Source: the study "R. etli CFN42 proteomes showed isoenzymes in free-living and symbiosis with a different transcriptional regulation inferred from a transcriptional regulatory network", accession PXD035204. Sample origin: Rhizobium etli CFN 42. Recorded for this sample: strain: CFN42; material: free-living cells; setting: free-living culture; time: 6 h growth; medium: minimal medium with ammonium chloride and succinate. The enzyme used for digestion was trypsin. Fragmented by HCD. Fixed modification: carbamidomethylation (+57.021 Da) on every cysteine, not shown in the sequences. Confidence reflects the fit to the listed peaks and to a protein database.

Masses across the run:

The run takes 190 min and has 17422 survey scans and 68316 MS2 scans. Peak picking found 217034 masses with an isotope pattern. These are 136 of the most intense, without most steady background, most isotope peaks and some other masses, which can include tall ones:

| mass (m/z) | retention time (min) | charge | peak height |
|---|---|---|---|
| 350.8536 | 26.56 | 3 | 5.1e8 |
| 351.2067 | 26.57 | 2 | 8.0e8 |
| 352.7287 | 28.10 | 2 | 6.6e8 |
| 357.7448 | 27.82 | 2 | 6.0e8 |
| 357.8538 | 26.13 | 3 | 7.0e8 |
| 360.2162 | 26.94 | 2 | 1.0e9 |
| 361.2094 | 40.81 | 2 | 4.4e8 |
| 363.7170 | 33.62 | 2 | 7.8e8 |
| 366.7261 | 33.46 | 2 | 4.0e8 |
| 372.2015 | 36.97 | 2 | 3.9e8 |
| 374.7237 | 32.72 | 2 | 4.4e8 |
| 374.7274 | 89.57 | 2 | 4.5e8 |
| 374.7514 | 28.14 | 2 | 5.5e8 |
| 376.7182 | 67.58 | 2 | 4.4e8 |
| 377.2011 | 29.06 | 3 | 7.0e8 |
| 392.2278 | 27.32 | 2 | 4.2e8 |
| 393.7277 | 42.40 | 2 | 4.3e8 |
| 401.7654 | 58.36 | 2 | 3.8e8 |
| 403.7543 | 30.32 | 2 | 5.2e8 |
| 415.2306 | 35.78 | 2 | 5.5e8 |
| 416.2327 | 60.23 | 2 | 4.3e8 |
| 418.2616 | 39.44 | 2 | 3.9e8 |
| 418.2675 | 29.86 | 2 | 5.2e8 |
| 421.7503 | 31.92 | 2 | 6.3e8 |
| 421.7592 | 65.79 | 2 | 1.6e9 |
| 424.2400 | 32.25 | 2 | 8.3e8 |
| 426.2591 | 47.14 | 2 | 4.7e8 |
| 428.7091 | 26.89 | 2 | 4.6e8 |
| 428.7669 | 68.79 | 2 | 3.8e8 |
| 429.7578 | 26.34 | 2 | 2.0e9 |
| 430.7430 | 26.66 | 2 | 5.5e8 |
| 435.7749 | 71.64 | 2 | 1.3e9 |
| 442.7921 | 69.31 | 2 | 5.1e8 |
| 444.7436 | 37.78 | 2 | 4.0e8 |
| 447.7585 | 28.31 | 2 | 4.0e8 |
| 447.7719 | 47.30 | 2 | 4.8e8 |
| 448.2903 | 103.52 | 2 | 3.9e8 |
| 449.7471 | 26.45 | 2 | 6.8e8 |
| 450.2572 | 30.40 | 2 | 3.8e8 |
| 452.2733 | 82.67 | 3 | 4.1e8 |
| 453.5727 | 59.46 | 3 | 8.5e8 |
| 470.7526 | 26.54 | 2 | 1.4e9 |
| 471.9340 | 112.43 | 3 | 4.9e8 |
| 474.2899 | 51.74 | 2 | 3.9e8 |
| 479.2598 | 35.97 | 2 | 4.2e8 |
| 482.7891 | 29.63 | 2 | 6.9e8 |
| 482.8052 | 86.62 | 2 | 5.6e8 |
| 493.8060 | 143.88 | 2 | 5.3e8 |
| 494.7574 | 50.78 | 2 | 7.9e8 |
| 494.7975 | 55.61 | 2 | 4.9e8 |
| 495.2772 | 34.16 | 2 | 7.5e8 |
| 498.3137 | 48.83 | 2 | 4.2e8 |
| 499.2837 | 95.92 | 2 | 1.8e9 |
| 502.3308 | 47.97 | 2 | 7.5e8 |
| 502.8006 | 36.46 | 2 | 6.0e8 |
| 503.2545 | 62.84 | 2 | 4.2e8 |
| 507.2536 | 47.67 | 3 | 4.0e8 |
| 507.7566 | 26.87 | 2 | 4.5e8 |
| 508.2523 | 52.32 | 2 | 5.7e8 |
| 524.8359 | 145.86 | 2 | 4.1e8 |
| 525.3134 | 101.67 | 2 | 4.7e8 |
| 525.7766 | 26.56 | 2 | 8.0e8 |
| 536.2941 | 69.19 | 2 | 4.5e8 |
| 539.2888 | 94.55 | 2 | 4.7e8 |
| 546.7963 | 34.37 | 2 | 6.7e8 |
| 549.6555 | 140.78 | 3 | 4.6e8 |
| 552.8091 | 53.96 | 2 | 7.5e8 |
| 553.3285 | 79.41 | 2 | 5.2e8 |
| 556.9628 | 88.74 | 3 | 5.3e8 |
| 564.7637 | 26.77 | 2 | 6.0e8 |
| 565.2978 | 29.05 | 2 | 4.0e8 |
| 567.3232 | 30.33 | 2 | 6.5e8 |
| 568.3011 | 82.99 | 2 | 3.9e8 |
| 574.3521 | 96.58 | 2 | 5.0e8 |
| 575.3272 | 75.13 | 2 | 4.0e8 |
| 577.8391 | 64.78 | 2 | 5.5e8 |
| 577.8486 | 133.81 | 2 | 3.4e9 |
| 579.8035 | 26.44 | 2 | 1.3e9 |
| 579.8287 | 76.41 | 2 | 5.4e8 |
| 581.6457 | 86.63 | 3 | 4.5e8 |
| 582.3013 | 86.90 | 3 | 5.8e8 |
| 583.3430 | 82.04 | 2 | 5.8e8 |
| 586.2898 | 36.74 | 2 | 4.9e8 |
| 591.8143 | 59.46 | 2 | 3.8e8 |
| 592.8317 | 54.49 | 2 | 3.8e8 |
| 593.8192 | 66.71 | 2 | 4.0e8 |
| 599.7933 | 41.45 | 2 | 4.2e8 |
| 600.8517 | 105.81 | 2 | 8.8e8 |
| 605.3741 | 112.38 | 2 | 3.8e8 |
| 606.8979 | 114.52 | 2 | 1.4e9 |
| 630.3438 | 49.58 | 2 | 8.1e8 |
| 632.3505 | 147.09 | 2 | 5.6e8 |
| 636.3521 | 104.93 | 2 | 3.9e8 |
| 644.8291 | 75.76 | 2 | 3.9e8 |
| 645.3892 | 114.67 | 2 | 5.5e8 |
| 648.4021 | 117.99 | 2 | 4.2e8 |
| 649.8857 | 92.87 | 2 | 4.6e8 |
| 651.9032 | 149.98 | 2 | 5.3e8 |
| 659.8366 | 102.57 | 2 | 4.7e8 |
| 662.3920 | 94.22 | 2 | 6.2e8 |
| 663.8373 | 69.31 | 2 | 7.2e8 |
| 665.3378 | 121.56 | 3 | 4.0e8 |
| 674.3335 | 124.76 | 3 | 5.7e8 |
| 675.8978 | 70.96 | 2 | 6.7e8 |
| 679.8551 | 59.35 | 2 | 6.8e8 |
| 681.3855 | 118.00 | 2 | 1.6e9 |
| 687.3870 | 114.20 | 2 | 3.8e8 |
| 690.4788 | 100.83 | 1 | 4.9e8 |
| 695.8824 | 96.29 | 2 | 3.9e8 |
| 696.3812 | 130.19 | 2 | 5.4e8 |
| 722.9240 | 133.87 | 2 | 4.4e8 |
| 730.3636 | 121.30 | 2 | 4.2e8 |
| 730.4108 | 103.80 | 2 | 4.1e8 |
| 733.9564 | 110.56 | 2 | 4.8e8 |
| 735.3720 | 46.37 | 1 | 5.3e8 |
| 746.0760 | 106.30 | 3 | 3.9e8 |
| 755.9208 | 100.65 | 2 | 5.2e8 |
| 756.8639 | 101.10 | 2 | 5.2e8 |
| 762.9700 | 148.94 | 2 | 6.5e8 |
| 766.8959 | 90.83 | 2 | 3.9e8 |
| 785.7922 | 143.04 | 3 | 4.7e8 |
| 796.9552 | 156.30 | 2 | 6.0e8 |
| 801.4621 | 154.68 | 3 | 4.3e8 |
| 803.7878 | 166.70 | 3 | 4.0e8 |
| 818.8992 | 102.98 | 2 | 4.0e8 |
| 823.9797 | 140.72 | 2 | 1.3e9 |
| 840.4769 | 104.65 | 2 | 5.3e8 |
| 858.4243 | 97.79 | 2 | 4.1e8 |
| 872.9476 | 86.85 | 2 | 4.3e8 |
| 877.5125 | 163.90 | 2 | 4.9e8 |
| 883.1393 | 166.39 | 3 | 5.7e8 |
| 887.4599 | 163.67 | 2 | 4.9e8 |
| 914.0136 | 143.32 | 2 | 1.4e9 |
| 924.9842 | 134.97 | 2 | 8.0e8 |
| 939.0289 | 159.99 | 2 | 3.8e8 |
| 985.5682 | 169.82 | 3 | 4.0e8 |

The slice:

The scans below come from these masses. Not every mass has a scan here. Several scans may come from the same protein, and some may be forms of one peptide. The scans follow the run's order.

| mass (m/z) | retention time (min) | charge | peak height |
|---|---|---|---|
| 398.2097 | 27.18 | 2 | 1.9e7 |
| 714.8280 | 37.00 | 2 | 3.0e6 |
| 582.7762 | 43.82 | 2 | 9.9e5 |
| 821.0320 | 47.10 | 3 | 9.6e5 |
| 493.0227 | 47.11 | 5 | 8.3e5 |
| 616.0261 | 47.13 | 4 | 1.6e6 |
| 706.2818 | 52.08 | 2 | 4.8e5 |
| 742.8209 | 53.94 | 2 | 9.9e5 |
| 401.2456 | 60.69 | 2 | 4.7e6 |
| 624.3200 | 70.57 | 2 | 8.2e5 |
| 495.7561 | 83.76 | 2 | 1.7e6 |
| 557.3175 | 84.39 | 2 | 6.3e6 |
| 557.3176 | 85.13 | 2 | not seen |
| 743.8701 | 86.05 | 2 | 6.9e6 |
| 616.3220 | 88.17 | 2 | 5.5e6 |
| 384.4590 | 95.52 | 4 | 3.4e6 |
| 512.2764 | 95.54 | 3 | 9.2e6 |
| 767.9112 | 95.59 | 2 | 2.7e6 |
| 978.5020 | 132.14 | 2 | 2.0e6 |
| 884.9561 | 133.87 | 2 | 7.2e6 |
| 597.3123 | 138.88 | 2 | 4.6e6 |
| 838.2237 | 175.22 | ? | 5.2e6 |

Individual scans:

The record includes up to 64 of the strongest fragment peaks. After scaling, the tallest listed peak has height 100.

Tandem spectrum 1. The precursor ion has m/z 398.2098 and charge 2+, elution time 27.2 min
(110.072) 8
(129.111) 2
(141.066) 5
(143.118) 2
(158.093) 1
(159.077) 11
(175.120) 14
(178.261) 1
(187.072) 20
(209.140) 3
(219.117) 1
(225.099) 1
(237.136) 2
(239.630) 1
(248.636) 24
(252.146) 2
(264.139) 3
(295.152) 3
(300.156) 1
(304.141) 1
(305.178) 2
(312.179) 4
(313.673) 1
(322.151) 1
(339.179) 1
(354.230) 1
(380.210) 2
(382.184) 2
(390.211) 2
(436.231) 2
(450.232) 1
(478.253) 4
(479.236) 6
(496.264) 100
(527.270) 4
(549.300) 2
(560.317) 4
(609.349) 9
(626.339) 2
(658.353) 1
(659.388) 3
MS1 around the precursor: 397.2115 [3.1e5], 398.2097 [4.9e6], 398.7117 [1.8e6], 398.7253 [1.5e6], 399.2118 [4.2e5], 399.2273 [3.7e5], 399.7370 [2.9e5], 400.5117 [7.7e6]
Matched peaks:
| m/z | ion |
|---|---|
| 175.120 | y1+ +R |
| 312.179 | y2+ +H |
| 496.264 | y4+ +PS |
| 248.636 | y4++ |
| 609.349 | y5+ +I |
| 305.178 | y5++ |
| 187.072 | b2+ +GE |
| 300.156 | b3+ +I |
| 158.093 | y1-NH3+ |
| 295.152 | y2-NH3+ |
| 382.184 | y3-NH3+ |
| 478.253 | y4-H2O+ |
| 479.236 | y4-NH3+ |
| 239.630 | y4-H2O++ |
| 159.077 | a2+ |
| 225.099 | int(SH) |
| 304.141 | int(PSH-H2O) |
| 322.151 | int(PSH) |
| 110.072 | imm. H |
Assignment: GEIPSHR
Assignment confidence: uncertain, 55%
Runners-up: anything else, uncertain, 45%

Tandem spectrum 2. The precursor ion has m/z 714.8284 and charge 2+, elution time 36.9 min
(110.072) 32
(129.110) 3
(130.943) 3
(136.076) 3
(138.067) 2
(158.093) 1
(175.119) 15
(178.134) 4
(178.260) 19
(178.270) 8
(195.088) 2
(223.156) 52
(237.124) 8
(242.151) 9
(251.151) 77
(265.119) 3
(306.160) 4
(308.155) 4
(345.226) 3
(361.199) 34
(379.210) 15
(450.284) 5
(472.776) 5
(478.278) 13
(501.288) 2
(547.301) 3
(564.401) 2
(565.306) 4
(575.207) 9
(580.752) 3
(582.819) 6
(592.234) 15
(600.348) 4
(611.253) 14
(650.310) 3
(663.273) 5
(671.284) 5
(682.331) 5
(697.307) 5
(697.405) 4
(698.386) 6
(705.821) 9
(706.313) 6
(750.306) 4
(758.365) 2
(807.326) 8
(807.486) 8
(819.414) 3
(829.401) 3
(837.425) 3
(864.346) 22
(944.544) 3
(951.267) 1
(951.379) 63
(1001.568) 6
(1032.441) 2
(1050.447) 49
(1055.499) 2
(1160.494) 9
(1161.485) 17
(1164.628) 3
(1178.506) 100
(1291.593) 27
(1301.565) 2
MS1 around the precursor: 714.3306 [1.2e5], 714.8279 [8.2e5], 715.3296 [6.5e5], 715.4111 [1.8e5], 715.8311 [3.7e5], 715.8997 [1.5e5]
Matched peaks:
| m/z | ion |
|---|---|
| 175.119 | y1+ +R |
| 592.234 | y4+ +PCC |
| 663.273 | y5+ +A |
| 750.306 | y6+ +S |
| 807.326 | y7+ +G |
| 864.346 | y8+ +G |
| 951.379 | y9+ +S |
| 1050.447 | y10+ +V |
| 1178.506 | y11+ +Q |
| 1291.593 | y12+ +L |
| 251.151 | b2+ +HL |
| 379.210 | b3+ +Q |
| 478.278 | b4+ +V |
| 565.306 | b5+ +S |
| 837.425 | b9+ |
| 158.093 | y1-NH3+ |
| 575.207 | y4-NH3+ |
| 1032.441 | y10-H2O+ |
| 1160.494 | y11-H2O+ |
| 1161.485 | y11-NH3+ |
| 580.752 | y11-H2O++ |
| 361.199 | b3-H2O+ |
| 547.301 | b5-H2O+ |
| 819.414 | b9-H2O+ |
| 223.156 | a2+ |
| 450.284 | a4+ |
| 705.821 | precursor-H2O++ |
| 706.313 | precursor-NH3++ |
| 242.151 | int(LQ) |
| 110.072 | imm. H |
Assignment: HLQVSGGSAPCCR
Assignment confidence: secure, 99%
Runners-up: none close

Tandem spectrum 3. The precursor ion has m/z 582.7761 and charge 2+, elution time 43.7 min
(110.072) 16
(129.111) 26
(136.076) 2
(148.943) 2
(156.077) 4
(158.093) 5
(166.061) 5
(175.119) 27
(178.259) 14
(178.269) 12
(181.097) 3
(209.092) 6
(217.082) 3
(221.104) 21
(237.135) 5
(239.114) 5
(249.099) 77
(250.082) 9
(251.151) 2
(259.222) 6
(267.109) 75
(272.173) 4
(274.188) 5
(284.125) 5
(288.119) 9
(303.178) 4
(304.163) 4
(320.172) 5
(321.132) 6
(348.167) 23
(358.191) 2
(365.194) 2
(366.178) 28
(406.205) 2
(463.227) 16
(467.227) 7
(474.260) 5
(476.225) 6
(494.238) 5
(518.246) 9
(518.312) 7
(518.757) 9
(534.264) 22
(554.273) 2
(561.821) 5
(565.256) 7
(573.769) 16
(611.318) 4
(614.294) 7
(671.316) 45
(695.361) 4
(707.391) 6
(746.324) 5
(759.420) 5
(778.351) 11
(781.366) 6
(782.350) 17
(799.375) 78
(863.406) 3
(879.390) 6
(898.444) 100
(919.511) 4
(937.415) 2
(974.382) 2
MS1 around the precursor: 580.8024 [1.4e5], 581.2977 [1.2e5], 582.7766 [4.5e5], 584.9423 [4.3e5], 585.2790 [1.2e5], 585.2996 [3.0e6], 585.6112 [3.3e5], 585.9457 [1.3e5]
Matched peaks:
| m/z | ion |
|---|---|
| 175.119 | y1+ +R |
| 304.163 | y2+ +E |
| 467.227 | y3+ +Y |
| 614.294 | y4+ +F |
| 671.316 | y5+ +G |
| 799.375 | y6+ +Q |
| 898.444 | y7+ +V |
| 267.109 | b2+ +EH |
| 366.178 | b3+ +V |
| 494.238 | b4+ +Q |
| 158.093 | y1-NH3+ |
| 781.366 | y6-H2O+ |
| 782.350 | y6-NH3+ |
| 249.099 | b2-H2O+ |
| 348.167 | b3-H2O+ |
| 476.225 | b4-H2O+ |
| 239.114 | a2+ |
| 573.769 | precursor-H2O++ |
| 237.135 | int(HV) |
| 365.194 | int(HVQ) |
| 110.072 | imm. H |
| 136.076 | imm. Y |
Assignment: EHVQGFYER
Assignment confidence: secure, 99%
Runners-up: none close

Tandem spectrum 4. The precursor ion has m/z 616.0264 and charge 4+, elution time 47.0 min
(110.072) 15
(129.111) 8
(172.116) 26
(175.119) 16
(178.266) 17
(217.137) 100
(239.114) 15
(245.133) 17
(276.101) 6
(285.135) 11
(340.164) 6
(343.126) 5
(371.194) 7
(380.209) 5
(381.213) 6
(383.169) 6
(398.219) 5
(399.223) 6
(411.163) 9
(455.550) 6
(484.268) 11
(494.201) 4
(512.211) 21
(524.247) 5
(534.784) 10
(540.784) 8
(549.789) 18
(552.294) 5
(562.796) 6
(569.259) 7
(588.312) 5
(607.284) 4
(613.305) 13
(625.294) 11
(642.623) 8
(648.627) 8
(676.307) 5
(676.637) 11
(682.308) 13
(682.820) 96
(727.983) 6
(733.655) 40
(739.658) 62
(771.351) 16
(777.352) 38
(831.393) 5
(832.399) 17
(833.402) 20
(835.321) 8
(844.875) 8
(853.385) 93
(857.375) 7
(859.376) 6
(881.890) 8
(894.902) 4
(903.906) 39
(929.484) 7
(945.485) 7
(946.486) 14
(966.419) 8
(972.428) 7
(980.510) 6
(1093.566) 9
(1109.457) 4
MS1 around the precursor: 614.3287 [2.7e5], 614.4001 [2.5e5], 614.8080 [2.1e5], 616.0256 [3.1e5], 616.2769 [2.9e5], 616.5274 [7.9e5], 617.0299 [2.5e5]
Matched peaks:
| m/z | ion |
|---|---|
| 175.119 | y1+ +R |
| 484.268 | y4+ +TAH |
| 613.305 | y5+ +E |
| 857.375 | y7+ +ED |
| 1109.457 | y9+ +HD |
| 682.820 | y11++ +VR |
| 455.550 | y11+++ |
| 569.259 | y14+++ +PED |
| 903.906 | y15++ +T |
| 972.428 | y16++ +H |
| 648.627 | y16+++ |
| 682.308 | y17+++ +T |
| 739.658 | y19+++ +GD |
| 777.352 | y20+++ +L |
| 245.133 | b2+ +ML |
| 853.385 | b8+ |
| 844.875 | y14-NH3++ |
| 894.902 | y15-H2O++ |
| 217.137 | a2+ |
| 239.114 | int(TH) |
| 340.164 | int(THT) |
| 411.163 | int(GDTH) |
| 110.072 | imm. H |
Assignment: MLGDTHTPEDVRHDEDETAHR
Assignment confidence: secure, 99%
Runners-up: none close

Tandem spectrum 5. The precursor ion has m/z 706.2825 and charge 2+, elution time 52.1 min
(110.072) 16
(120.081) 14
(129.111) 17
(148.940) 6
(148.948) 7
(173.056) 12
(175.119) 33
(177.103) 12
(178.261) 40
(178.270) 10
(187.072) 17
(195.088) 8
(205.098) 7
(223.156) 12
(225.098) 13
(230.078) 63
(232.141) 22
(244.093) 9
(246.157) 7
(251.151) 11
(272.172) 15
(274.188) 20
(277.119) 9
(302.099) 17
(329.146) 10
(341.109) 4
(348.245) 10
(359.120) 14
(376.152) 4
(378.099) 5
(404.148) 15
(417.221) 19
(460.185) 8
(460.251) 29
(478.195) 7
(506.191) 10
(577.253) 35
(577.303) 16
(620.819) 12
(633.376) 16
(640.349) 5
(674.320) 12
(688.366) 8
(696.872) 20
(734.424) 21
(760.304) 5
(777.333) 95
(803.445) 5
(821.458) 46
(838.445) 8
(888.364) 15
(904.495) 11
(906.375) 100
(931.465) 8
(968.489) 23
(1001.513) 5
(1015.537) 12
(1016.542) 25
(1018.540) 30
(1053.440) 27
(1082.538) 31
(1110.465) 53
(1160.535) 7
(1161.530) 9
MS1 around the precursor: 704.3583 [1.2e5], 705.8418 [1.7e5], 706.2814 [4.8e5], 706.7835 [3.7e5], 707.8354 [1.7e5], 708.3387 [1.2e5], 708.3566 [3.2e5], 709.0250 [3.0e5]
Matched peaks:
| m/z | ion |
|---|---|
| 175.119 | y1+ +R |
| 232.141 | y2+ +G |
| 417.221 | y4+ +GQ |
| 577.253 | y5+ +C |
| 777.333 | y7+ +AE |
| 906.375 | y8+ +E |
| 1053.440 | y9+ +F |
| 1110.465 | y10+ +G |
| 173.056 | b2+ +DG |
| 302.099 | b3+ +E |
| 359.120 | b4+ +G |
| 506.191 | b5+ +F |
| 760.304 | y7-NH3+ |
| 888.364 | y8-H2O+ |
| 341.109 | b4-H2O+ |
| 478.195 | a5+ |
| 244.093 | int(GEG) |
| 120.081 | imm. F |
Assignment: DGEGFEAECGQGR
Assignment confidence: secure, 99%
Runners-up: none close

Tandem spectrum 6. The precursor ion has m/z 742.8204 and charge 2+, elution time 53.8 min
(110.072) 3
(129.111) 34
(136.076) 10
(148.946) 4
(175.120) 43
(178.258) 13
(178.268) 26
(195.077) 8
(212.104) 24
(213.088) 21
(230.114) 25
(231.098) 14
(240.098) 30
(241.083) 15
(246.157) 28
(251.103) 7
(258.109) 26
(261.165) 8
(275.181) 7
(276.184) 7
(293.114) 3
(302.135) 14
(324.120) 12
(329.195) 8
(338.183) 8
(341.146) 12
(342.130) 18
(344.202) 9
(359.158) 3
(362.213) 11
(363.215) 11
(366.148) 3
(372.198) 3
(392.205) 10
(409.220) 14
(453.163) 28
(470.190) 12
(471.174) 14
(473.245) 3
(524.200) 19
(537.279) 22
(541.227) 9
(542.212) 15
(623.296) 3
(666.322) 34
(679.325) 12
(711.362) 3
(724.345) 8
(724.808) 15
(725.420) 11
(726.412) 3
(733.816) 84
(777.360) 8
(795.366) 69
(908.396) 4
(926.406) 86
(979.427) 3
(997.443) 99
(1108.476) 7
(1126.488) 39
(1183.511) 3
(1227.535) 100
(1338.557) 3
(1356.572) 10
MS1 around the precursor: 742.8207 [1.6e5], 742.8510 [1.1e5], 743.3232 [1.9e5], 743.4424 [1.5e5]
Matched peaks:
| m/z | ion |
|---|---|
| 175.120 | y1+ +R |
| 338.183 | y2+ +Y |
| 409.220 | y3+ +A |
| 537.279 | y4+ +Q |
| 666.322 | y5+ +E |
| 795.366 | y6+ +E |
| 926.406 | y7+ +M |
| 997.443 | y8+ +A |
| 1126.488 | y9+ +E |
| 1227.535 | y10+ +T |
| 1356.572 | y11+ +E |
| 258.109 | b2+ +QE |
| 359.158 | b3+ +T |
| 777.360 | y6-H2O+ |
| 908.396 | y7-H2O+ |
| 979.427 | y8-H2O+ |
| 1108.476 | y9-H2O+ |
| 1338.557 | y11-H2O+ |
| 240.098 | b2-H2O+ |
| 241.083 | b2-NH3+ |
| 341.146 | b3-H2O+ |
| 342.130 | b3-NH3+ |
| 470.190 | b4-H2O+ |
| 471.174 | b4-NH3+ |
| 541.227 | b5-H2O+ |
| 542.212 | b5-NH3+ |
| 230.114 | a2+ |
| 733.816 | precursor-H2O++ |
| 213.088 | int(ET-H2O) |
| 231.098 | int(ET) |
| 302.135 | int(TEA) |
| 136.076 | imm. Y |
Assignment: QETEAMEEQAYR
Assignment confidence: secure, 99%
Runners-up: none close

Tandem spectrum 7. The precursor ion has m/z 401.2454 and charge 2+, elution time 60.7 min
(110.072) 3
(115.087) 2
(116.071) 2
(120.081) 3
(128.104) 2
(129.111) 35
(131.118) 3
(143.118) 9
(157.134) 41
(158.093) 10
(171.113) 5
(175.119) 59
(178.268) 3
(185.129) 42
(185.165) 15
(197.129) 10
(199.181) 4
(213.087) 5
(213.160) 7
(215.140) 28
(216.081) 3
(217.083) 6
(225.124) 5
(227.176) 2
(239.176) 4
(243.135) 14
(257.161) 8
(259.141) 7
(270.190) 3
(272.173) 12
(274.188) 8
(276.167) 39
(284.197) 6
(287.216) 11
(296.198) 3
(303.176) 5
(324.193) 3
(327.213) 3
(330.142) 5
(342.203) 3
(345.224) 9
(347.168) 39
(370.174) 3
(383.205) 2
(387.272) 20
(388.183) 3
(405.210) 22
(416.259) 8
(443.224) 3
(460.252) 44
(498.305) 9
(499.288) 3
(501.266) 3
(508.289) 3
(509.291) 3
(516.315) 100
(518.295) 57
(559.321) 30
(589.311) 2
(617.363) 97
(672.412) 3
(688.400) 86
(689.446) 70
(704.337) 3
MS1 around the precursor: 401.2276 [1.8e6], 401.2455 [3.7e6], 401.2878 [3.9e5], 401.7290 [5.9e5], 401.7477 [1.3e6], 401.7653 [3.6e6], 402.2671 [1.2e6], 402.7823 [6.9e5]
Matched peaks:
| m/z | ion |
|---|---|
| 175.119 | y1+ +R |
| 276.167 | y2+ +T |
| 405.210 | y3+ +E |
| 518.295 | y4+ +L |
| 617.363 | y5+ +V |
| 688.400 | y6+ +A |
| 185.129 | b2+ +IA |
| 284.197 | b3+ +V |
| 158.093 | y1-NH3+ |
| 259.141 | y2-NH3+ |
| 388.183 | y3-NH3+ |
| 501.266 | y4-NH3+ |
| 157.134 | a2+ |
| 143.118 | int(AV-CO) |
| 171.113 | int(AV) |
| 185.165 | int(VL-CO) |
| 213.160 | int(VL) |
| 215.140 | int(LE-CO) |
| 225.124 | int(LE-H2O) |
| 243.135 | int(LE) |
| 324.193 | int(VLE-H2O) |
| 342.203 | int(VLE) |
Assignment: IAVLETR
Assignment confidence: uncertain, 50%
Runners-up: LAVLETR, uncertain, 50%

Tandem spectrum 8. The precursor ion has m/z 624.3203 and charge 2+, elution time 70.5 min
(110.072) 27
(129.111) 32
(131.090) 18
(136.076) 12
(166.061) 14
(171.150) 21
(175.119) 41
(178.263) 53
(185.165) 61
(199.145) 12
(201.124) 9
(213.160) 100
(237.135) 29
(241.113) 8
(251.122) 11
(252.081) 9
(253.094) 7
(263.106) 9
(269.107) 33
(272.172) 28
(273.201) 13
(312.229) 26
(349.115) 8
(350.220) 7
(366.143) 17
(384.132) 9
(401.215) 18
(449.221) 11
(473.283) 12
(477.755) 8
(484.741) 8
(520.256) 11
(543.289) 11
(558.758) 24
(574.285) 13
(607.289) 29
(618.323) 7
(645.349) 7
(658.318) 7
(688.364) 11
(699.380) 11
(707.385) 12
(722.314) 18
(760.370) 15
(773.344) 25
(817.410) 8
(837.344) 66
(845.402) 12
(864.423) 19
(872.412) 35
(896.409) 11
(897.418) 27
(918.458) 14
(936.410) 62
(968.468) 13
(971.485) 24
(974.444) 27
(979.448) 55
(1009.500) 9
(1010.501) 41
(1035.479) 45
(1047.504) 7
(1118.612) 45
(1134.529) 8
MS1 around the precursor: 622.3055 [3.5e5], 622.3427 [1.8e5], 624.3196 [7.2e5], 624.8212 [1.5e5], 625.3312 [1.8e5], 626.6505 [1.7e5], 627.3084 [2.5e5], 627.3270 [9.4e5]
Matched peaks:
| m/z | ion |
|---|---|
| 175.119 | y1+ +R |
| 520.256 | y4+ +PTM(+15.99) |
| 607.289 | y5+ +S |
| 722.314 | y6+ +D |
| 837.344 | y7+ +D |
| 936.410 | y8+ +V |
| 1035.479 | y9+ +V |
| 213.160 | b2+ +VL |
| 312.229 | b3+ +V |
| 543.289 | y5-CH4SO+ |
| 658.318 | y6-CH4SO+ |
| 773.344 | y7-CH4SO+ |
| 872.412 | y8-CH4SO+ |
| 971.485 | y9-CH4SO+ |
| 185.165 | a2+ |
Assignment: VLVVDDSPTM(+15.99)R
Assignment confidence: secure, 99%
Runners-up: none close
Likely also present: MHDFEDLANR (2+, m/z 624.28): b2+ 269.107, b3+ 384.132, y4+ 473.283, y7+ 864.423, y8+ 979.448

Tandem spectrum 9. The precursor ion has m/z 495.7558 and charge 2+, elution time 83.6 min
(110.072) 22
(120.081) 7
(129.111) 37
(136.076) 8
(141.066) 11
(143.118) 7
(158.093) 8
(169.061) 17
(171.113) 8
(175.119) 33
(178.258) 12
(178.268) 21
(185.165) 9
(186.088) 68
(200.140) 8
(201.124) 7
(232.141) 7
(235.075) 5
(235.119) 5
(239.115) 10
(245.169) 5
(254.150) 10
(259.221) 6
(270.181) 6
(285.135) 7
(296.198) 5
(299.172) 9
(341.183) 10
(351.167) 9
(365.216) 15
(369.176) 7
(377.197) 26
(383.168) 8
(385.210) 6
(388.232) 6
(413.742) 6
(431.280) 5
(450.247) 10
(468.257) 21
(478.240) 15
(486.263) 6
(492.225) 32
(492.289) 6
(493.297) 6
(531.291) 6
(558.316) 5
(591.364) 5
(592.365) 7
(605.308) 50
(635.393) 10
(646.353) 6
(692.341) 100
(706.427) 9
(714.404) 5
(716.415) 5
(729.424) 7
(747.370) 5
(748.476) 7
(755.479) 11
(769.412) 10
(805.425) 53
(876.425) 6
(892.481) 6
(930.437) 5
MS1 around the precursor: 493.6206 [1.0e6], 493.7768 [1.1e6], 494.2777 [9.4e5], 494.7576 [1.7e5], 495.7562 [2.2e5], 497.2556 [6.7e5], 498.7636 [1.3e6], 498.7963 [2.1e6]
Matched peaks:
| m/z | ion |
|---|---|
| 175.119 | y1+ +R |
| 377.197 | y3+ +AM |
| 492.225 | y4+ +D |
| 605.308 | y5+ +L |
| 692.341 | y6+ +S |
| 805.425 | y7+ +L |
| 186.088 | b2+ +AN |
| 299.172 | b3+ +L |
| 169.061 | b2-NH3+ |
| 369.176 | b4-NH3+ |
| 158.093 | a2+ |
| 201.124 | int(LS) |
Assignment: ANLSLDAMR
Assignment confidence: secure, 99%
Runners-up: none close

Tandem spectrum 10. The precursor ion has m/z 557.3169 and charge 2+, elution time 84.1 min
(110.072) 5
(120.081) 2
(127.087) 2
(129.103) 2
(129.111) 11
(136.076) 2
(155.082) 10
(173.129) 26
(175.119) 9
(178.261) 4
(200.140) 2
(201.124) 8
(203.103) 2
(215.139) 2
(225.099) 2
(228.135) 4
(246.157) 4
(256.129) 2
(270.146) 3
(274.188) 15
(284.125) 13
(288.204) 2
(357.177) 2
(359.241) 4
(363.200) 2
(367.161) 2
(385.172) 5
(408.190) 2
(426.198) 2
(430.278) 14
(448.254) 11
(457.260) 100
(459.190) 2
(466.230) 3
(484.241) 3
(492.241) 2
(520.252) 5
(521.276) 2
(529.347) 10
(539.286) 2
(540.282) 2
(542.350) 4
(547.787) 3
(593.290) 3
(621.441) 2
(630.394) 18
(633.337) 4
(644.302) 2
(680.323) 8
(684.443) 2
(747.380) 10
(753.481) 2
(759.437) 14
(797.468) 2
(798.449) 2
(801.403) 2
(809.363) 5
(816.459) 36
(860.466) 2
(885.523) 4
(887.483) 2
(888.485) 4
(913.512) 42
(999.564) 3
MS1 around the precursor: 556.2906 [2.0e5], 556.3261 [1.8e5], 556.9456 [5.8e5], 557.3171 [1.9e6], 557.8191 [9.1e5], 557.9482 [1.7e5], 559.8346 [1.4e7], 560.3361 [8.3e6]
Matched peaks:
| m/z | ion |
|---|---|
| 175.119 | y1+ +R |
| 246.157 | y2+ +A |
| 359.241 | y3+ +I |
| 430.278 | y4+ +A |
| 529.347 | y5+ +V |
| 630.394 | y6+ +T |
| 759.437 | y7+ +E |
| 816.459 | y8+ +G |
| 913.512 | y9+ +P |
| 457.260 | y9++ |
| 201.124 | b2+ +SL |
| 484.241 | b5+ +PGE |
| 798.449 | y8-H2O+ |
| 448.254 | y9-H2O++ |
| 466.230 | b5-H2O+ |
| 173.129 | a2+ |
| 127.087 | int(PG-CO) |
| 155.082 | int(PG) |
| 284.125 | int(PGE) |
| 385.172 | int(PGET) |
Assignment: SLPGETVAIAR
Assignment confidence: secure, 99%
Runners-up: none close

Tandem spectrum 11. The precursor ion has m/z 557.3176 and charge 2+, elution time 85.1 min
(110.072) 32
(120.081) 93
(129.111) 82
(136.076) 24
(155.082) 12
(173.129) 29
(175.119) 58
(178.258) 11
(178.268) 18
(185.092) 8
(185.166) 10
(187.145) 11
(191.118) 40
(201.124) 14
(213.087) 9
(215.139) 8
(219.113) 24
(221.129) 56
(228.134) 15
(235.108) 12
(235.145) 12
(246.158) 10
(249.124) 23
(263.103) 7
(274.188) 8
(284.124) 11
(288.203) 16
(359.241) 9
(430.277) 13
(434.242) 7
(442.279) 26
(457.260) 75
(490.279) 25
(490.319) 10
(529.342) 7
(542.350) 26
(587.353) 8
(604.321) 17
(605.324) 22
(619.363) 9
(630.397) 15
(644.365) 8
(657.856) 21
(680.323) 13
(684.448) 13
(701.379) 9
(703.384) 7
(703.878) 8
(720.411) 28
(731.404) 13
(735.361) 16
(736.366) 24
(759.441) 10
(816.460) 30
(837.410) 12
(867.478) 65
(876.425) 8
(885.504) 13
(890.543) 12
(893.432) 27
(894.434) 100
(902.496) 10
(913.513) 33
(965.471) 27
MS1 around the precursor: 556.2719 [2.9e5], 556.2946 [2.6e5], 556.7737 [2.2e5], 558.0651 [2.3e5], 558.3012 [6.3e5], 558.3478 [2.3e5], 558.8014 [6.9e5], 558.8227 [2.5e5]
Same precursor as scan 10. Shared peaks include that scan's y3+, y4+, y5+, y6+, y7+, y8+, y9+ and y9++.
Matched peaks:
| m/z | ion |
|---|---|
| 175.119 | y1+ +R |
| 246.158 | y2+ +A |
| 359.241 | y3+ +I |
| 430.277 | y4+ +A |
| 529.342 | y5+ +V |
| 630.397 | y6+ +T |
| 759.441 | y7+ +E |
| 816.460 | y8+ +G |
| 913.513 | y9+ +P |
| 457.260 | y9++ |
| 201.124 | b2+ +SL |
| 173.129 | a2+ |
| 284.124 | int(PGE) |
Assignment: SLPGETVAIAR
Assignment confidence: secure, 99%
Runners-up: none close

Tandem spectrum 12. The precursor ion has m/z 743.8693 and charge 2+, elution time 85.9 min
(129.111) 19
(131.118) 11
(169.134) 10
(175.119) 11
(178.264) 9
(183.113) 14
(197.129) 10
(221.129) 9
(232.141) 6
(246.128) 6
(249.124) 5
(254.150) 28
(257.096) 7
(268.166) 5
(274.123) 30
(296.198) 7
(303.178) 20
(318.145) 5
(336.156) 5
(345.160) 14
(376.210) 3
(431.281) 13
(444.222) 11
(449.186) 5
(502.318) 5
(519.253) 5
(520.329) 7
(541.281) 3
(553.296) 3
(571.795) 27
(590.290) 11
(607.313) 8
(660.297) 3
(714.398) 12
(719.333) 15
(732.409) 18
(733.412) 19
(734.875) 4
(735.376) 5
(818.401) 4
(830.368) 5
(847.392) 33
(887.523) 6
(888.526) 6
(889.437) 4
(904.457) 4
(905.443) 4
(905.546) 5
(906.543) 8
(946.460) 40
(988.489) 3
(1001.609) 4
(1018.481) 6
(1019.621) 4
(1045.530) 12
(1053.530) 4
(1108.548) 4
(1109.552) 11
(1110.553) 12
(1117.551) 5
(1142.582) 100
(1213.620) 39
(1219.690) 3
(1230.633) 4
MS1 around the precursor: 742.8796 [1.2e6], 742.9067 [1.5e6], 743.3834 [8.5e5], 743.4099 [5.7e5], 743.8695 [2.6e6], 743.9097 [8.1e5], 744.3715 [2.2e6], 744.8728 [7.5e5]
Matched peaks:
| m/z | ion |
|---|---|
| 175.119 | y1+ +R |
| 303.178 | y3+ +GA |
| 519.253 | y5+ +TD |
| 590.290 | y6+ +A |
| 719.333 | y7+ +E |
| 847.392 | y8+ +Q |
| 946.460 | y9+ +V |
| 1045.530 | y10+ +V |
| 1142.582 | y11+ +P |
| 571.795 | y11++ |
| 1213.620 | y12+ +A |
| 607.313 | y12++ |
| 274.123 | b2+ +LC |
| 345.160 | b3+ +A |
| 541.281 | b5+ +PV |
| 830.368 | y8-NH3+ |
| 246.128 | a2+ |
| 169.134 | int(PV-CO) |
| 197.129 | int(PV) |
| 268.166 | int(APV) |
| 296.198 | int(PVV) |
| 553.296 | int(PVVQE) |
Assignment: LCAPVVQEATDGAR
Assignment confidence: secure, 99%
Runners-up: none close

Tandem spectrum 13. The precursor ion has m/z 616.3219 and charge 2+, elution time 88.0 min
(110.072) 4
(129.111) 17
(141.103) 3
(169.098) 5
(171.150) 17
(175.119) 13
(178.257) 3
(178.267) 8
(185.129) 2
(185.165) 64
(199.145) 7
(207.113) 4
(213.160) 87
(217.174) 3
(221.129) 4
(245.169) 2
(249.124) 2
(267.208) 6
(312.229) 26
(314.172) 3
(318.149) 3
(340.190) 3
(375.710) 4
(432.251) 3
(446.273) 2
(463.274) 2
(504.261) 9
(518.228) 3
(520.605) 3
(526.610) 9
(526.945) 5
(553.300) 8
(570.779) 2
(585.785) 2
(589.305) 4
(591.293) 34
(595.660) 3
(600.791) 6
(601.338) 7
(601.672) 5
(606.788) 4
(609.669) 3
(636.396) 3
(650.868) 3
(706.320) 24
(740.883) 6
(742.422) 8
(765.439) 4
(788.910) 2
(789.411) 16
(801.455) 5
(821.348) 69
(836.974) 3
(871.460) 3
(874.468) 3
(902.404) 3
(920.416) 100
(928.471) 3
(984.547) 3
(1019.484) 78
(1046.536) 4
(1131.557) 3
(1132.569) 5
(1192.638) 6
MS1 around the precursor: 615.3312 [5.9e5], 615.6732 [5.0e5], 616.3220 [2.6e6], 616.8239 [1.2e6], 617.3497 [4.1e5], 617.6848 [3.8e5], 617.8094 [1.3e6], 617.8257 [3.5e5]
Relative to scan 8, this peptide measures about 16.00 Da lighter. Recurring here: that scan's b2+, b3+ and y1+. Shifted by that mass: that scan's y4+ to 504.261, y5+ to 591.293, y6+ to 706.320, y7+ to 821.348, y8+ to 920.416.
Matched peaks:
| m/z | ion |
|---|---|
| 175.119 | y1+ +R |
| 504.261 | y4+ +PTM |
| 591.293 | y5+ +S |
| 706.320 | y6+ +D |
| 821.348 | y7+ +D |
| 920.416 | y8+ +V |
| 1019.484 | y9+ +V |
| 1132.569 | y10+ +L |
| 213.160 | b2+ +VL |
| 312.229 | b3+ +V |
| 902.404 | y8-H2O+ |
| 185.165 | a2+ |
| 171.150 | int(VV-CO) |
| 199.145 | int(VV) |
| 314.172 | int(VVD) |
Assignment: VLVVDDSPTMR
Assignment confidence: secure, 99%
Runners-up: none close

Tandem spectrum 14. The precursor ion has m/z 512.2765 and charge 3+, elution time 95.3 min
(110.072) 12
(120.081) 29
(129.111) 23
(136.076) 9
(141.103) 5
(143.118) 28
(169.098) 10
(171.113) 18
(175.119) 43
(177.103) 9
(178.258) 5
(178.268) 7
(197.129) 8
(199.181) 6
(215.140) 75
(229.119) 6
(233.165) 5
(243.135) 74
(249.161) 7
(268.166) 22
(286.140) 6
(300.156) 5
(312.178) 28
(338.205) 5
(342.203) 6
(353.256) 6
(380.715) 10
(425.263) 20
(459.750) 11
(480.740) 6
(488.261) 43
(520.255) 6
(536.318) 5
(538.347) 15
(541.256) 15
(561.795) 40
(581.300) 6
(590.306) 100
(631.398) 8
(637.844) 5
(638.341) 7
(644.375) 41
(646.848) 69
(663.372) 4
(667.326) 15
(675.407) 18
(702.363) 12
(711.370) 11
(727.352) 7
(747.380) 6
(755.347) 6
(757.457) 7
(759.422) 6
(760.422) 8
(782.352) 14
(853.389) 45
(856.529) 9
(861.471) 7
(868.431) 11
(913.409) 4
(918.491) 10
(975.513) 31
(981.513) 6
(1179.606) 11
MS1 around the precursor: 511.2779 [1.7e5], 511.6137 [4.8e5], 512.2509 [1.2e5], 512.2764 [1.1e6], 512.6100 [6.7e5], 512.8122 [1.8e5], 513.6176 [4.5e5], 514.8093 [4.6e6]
Matched peaks:
| m/z | ion |
|---|---|
| 175.119 | y1+ +R |
| 312.178 | y2+ +H |
| 425.263 | y3+ +I |
| 538.347 | y4+ +L |
| 675.407 | y5+ +H |
| 338.205 | y5++ |
| 861.471 | y7+ +GE |
| 918.491 | y8+ +G |
| 459.750 | y8++ |
| 975.513 | y9+ +G |
| 488.261 | y9++ |
| 561.795 | y10++ +F |
| 1179.606 | y11+ +G |
| 590.306 | y11++ |
| 646.848 | y12++ +I |
| 711.370 | y13++ +E |
| 243.135 | b2+ +LE |
| 581.300 | y11-H2O++ |
| 637.844 | y12-H2O++ |
| 638.341 | y12-NH3++ |
| 702.363 | y13-H2O++ |
| 215.140 | a2+ |
| 143.118 | int(IG-CO) |
| 171.113 | int(IG) |
| 300.156 | int(EIG) |
| 110.072 | imm. H |
| 120.081 | imm. F |
Assignment: LEIGFGGGEHLIHR
Assignment confidence: secure, 99%
Runners-up: none close

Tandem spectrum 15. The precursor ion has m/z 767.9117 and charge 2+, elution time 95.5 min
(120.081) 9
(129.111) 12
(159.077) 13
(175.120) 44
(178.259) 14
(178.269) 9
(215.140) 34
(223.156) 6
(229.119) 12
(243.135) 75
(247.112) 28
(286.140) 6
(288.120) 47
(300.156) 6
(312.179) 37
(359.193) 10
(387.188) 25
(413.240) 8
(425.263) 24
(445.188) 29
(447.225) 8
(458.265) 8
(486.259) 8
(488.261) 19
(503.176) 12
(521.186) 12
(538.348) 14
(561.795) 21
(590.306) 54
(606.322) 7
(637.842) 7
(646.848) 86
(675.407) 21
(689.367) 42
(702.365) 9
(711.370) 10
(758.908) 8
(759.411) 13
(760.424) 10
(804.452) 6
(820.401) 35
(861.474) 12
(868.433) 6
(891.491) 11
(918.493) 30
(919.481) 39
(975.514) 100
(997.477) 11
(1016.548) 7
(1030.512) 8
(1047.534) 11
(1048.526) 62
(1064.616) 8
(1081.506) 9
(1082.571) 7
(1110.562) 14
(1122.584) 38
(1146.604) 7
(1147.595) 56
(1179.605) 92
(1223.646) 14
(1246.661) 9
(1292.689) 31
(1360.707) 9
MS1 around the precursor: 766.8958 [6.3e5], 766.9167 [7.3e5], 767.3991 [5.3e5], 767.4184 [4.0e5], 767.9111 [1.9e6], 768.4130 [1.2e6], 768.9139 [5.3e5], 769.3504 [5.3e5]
Same neutral mass as scan 14, in a different charge state and at about the same time. The peaks in common include that scan's y8+, y9+, y9++, y10++, y11+, y11++, y12++ and y13++.
Matched peaks:
| m/z | ion |
|---|---|
| 175.120 | y1+ +R |
| 312.179 | y2+ +H |
| 425.263 | y3+ +I |
| 538.348 | y4+ +L |
| 675.407 | y5+ +H |
| 804.452 | y6+ +E |
| 861.474 | y7+ +G |
| 918.493 | y8+ +G |
| 975.514 | y9+ +G |
| 488.261 | y9++ |
| 1122.584 | y10+ +F |
| 561.795 | y10++ |
| 1179.605 | y11+ +G |
| 590.306 | y11++ |
| 1292.689 | y12+ +I |
| 646.848 | y12++ |
| 711.370 | y13++ +E |
| 243.135 | b2+ +LE |
| 413.240 | b4+ +IG |
| 997.477 | b10+ |
| 1110.562 | b11+ +L |
| 1223.646 | b12+ +I |
| 1360.707 | b13+ +H |
| 637.842 | y12-H2O++ |
| 702.365 | y13-H2O++ |
| 215.140 | a2+ |
| 1082.571 | a11+ |
| 758.908 | precursor-H2O++ |
| 300.156 | int(EIG) |
| 447.225 | int(EIGF) |
| 120.081 | imm. F |
| 759.411 | precursor-H2O++ 13C |
Assignment: LEIGFGGGEHLIHR
Assignment confidence: secure, 99%
Runners-up: none close

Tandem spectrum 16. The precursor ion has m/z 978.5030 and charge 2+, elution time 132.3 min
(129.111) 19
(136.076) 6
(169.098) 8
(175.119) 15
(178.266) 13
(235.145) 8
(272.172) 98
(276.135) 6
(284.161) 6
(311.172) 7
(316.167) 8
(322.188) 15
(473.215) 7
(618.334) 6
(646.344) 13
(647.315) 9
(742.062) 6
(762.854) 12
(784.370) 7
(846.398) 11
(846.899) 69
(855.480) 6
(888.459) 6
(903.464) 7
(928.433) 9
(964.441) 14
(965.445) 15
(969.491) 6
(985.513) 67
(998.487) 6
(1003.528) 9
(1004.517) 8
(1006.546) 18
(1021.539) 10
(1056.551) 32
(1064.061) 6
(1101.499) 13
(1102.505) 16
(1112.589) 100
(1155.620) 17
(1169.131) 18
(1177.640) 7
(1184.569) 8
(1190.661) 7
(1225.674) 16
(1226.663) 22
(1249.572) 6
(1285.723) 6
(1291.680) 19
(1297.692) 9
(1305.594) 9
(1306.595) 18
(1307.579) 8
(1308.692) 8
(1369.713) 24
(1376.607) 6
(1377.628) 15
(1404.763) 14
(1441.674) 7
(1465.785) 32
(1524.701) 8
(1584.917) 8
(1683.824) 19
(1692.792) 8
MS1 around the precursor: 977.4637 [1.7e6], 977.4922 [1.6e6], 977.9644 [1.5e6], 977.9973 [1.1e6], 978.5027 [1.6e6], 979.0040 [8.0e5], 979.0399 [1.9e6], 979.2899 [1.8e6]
Matched peaks:
| m/z | ion |
|---|---|
| 175.119 | y1+ +R |
| 322.188 | y2+ +F |
| 888.459 | y8+ |
| 985.513 | y9+ +P |
| 1056.551 | y10+ +A |
| 1155.620 | y11+ +V |
| 1226.663 | y12+ +A |
| 1297.692 | y13+ +A |
| 1465.785 | y15+ +PA |
| 276.135 | b2+ +QF |
| 473.215 | b4-H2O+ |
| 784.370 | b8-NH3+ |
| 284.161 | int(PSV) |
| 311.172 | int(PAAA) |
Assignment: QFSQPAAAVAPPPSVADFR
Assignment confidence: secure, 98%
Runners-up: none close

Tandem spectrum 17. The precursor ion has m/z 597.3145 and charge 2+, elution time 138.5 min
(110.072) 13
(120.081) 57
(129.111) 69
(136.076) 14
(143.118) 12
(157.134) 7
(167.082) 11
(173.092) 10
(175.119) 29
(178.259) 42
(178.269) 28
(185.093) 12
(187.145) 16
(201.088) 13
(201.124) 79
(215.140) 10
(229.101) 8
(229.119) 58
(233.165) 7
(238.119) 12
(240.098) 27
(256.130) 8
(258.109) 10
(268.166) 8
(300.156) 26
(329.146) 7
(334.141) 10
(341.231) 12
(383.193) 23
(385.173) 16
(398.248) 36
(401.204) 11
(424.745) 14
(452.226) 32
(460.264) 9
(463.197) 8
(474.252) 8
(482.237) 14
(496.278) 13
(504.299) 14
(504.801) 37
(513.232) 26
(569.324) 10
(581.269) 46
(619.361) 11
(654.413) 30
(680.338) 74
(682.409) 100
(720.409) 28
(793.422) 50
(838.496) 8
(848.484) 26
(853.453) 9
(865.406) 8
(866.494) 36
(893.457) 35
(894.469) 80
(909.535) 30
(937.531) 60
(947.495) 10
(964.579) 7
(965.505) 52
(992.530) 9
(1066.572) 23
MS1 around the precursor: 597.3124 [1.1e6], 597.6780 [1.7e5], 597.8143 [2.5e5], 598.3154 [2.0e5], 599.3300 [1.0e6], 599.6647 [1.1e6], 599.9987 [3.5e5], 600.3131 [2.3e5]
Matched peaks:
| m/z | ion |
|---|---|
| 175.119 | y1+ +R |
| 452.226 | y4+ +GGY |
| 581.269 | y5+ +E |
| 680.338 | y6+ +V |
| 793.422 | y7+ +L |
| 894.469 | y8+ +T |
| 965.505 | y9+ +A |
| 229.119 | b2+ +DL |
| 300.156 | b3+ +A |
| 401.204 | b4+ +T |
| 947.495 | y9-H2O+ |
| 474.252 | y9-H2O++ |
| 383.193 | b4-H2O+ |
| 496.278 | b5-H2O+ |
| 201.124 | a2+ |
| 136.076 | imm. Y |
Assignment: DLATLVEGGYR
Assignment confidence: secure, 99%
Runners-up: none close

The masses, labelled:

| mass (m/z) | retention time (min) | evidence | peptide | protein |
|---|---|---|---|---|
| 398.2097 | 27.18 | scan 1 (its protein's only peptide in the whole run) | GEIPSHR (uncertain) | Hydrolase protein, HIT family (Q2K8Z2), if the peptide is right (rests on one peptide) |
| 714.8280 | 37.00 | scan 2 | HLQVSGGSAPCCR | cheB |
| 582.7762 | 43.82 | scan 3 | EHVQGFYER | Hypothetical conserved protein (Q2KDK6) |
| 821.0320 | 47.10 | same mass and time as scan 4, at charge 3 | MLGDTHTPEDVRHDEDETAHR | Hypothetical conserved protein (Q2KDK6) |
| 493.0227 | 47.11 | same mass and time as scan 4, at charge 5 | MLGDTHTPEDVRHDEDETAHR | Hypothetical conserved protein (Q2KDK6) |
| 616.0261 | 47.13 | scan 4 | MLGDTHTPEDVRHDEDETAHR | Hypothetical conserved protein (Q2KDK6) |
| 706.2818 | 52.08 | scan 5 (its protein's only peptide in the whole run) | DGEGFEAECGQGR | citEch (rests on one peptide) |
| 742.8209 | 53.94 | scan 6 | QETEAMEEQAYR | Hypothetical conserved protein (Q2KDK6) |
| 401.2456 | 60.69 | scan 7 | IAVLETR (I or L uncertain) | Probable RNA-methyltransferase protein (Q2KBR5) |
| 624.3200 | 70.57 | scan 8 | VLVVDDSPTM(+15.99)R | cheB |
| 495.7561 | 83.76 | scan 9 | ANLSLDAMR | Hypothetical conserved protein (Q2KDK6) |
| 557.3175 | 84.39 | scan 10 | SLPGETVAIAR | Probable RNA-methyltransferase protein (Q2KBR5) |
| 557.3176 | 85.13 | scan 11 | SLPGETVAIAR | Probable RNA-methyltransferase protein (Q2KBR5) |
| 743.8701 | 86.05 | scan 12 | LCAPVVQEATDGAR | cheB |
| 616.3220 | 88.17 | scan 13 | VLVVDDSPTMR | cheB |
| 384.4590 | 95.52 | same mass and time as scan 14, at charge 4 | LEIGFGGGEHLIHR | trmB |
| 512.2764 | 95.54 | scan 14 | LEIGFGGGEHLIHR | trmB |
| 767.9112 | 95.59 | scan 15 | LEIGFGGGEHLIHR | trmB |
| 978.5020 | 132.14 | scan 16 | QFSQPAAAVAPPPSVADFR | cheB |
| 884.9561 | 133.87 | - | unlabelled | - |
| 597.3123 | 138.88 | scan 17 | DLATLVEGGYR | Probable RNA-methyltransferase protein (Q2KBR5) |
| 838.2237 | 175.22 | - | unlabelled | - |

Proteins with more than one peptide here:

- Scans 2, 8, 12, 13 and 16: 4 peptides of Protein-glutamate methylesterase/protein-glutamine glutaminase (cheB, Q2KCH8). These scans cover residues 7-17, 133-151, 204-217 and 232-244 of its 347 residues.
- Scans 3, 4, 6 and 9: 4 peptides of Hypothetical conserved protein (RHE_CH00257, Q2KDK6). These scans cover residues 86-94, 101-121 and 155-175 of its 327 residues.
- Scans 7, 10, 11 and 17: 3 peptides of Probable RNA-methyltransferase protein (RHE_CH00910, Q2KBR5). These scans cover residues 31-41, 182-188 and 382-392 of its 416 residues.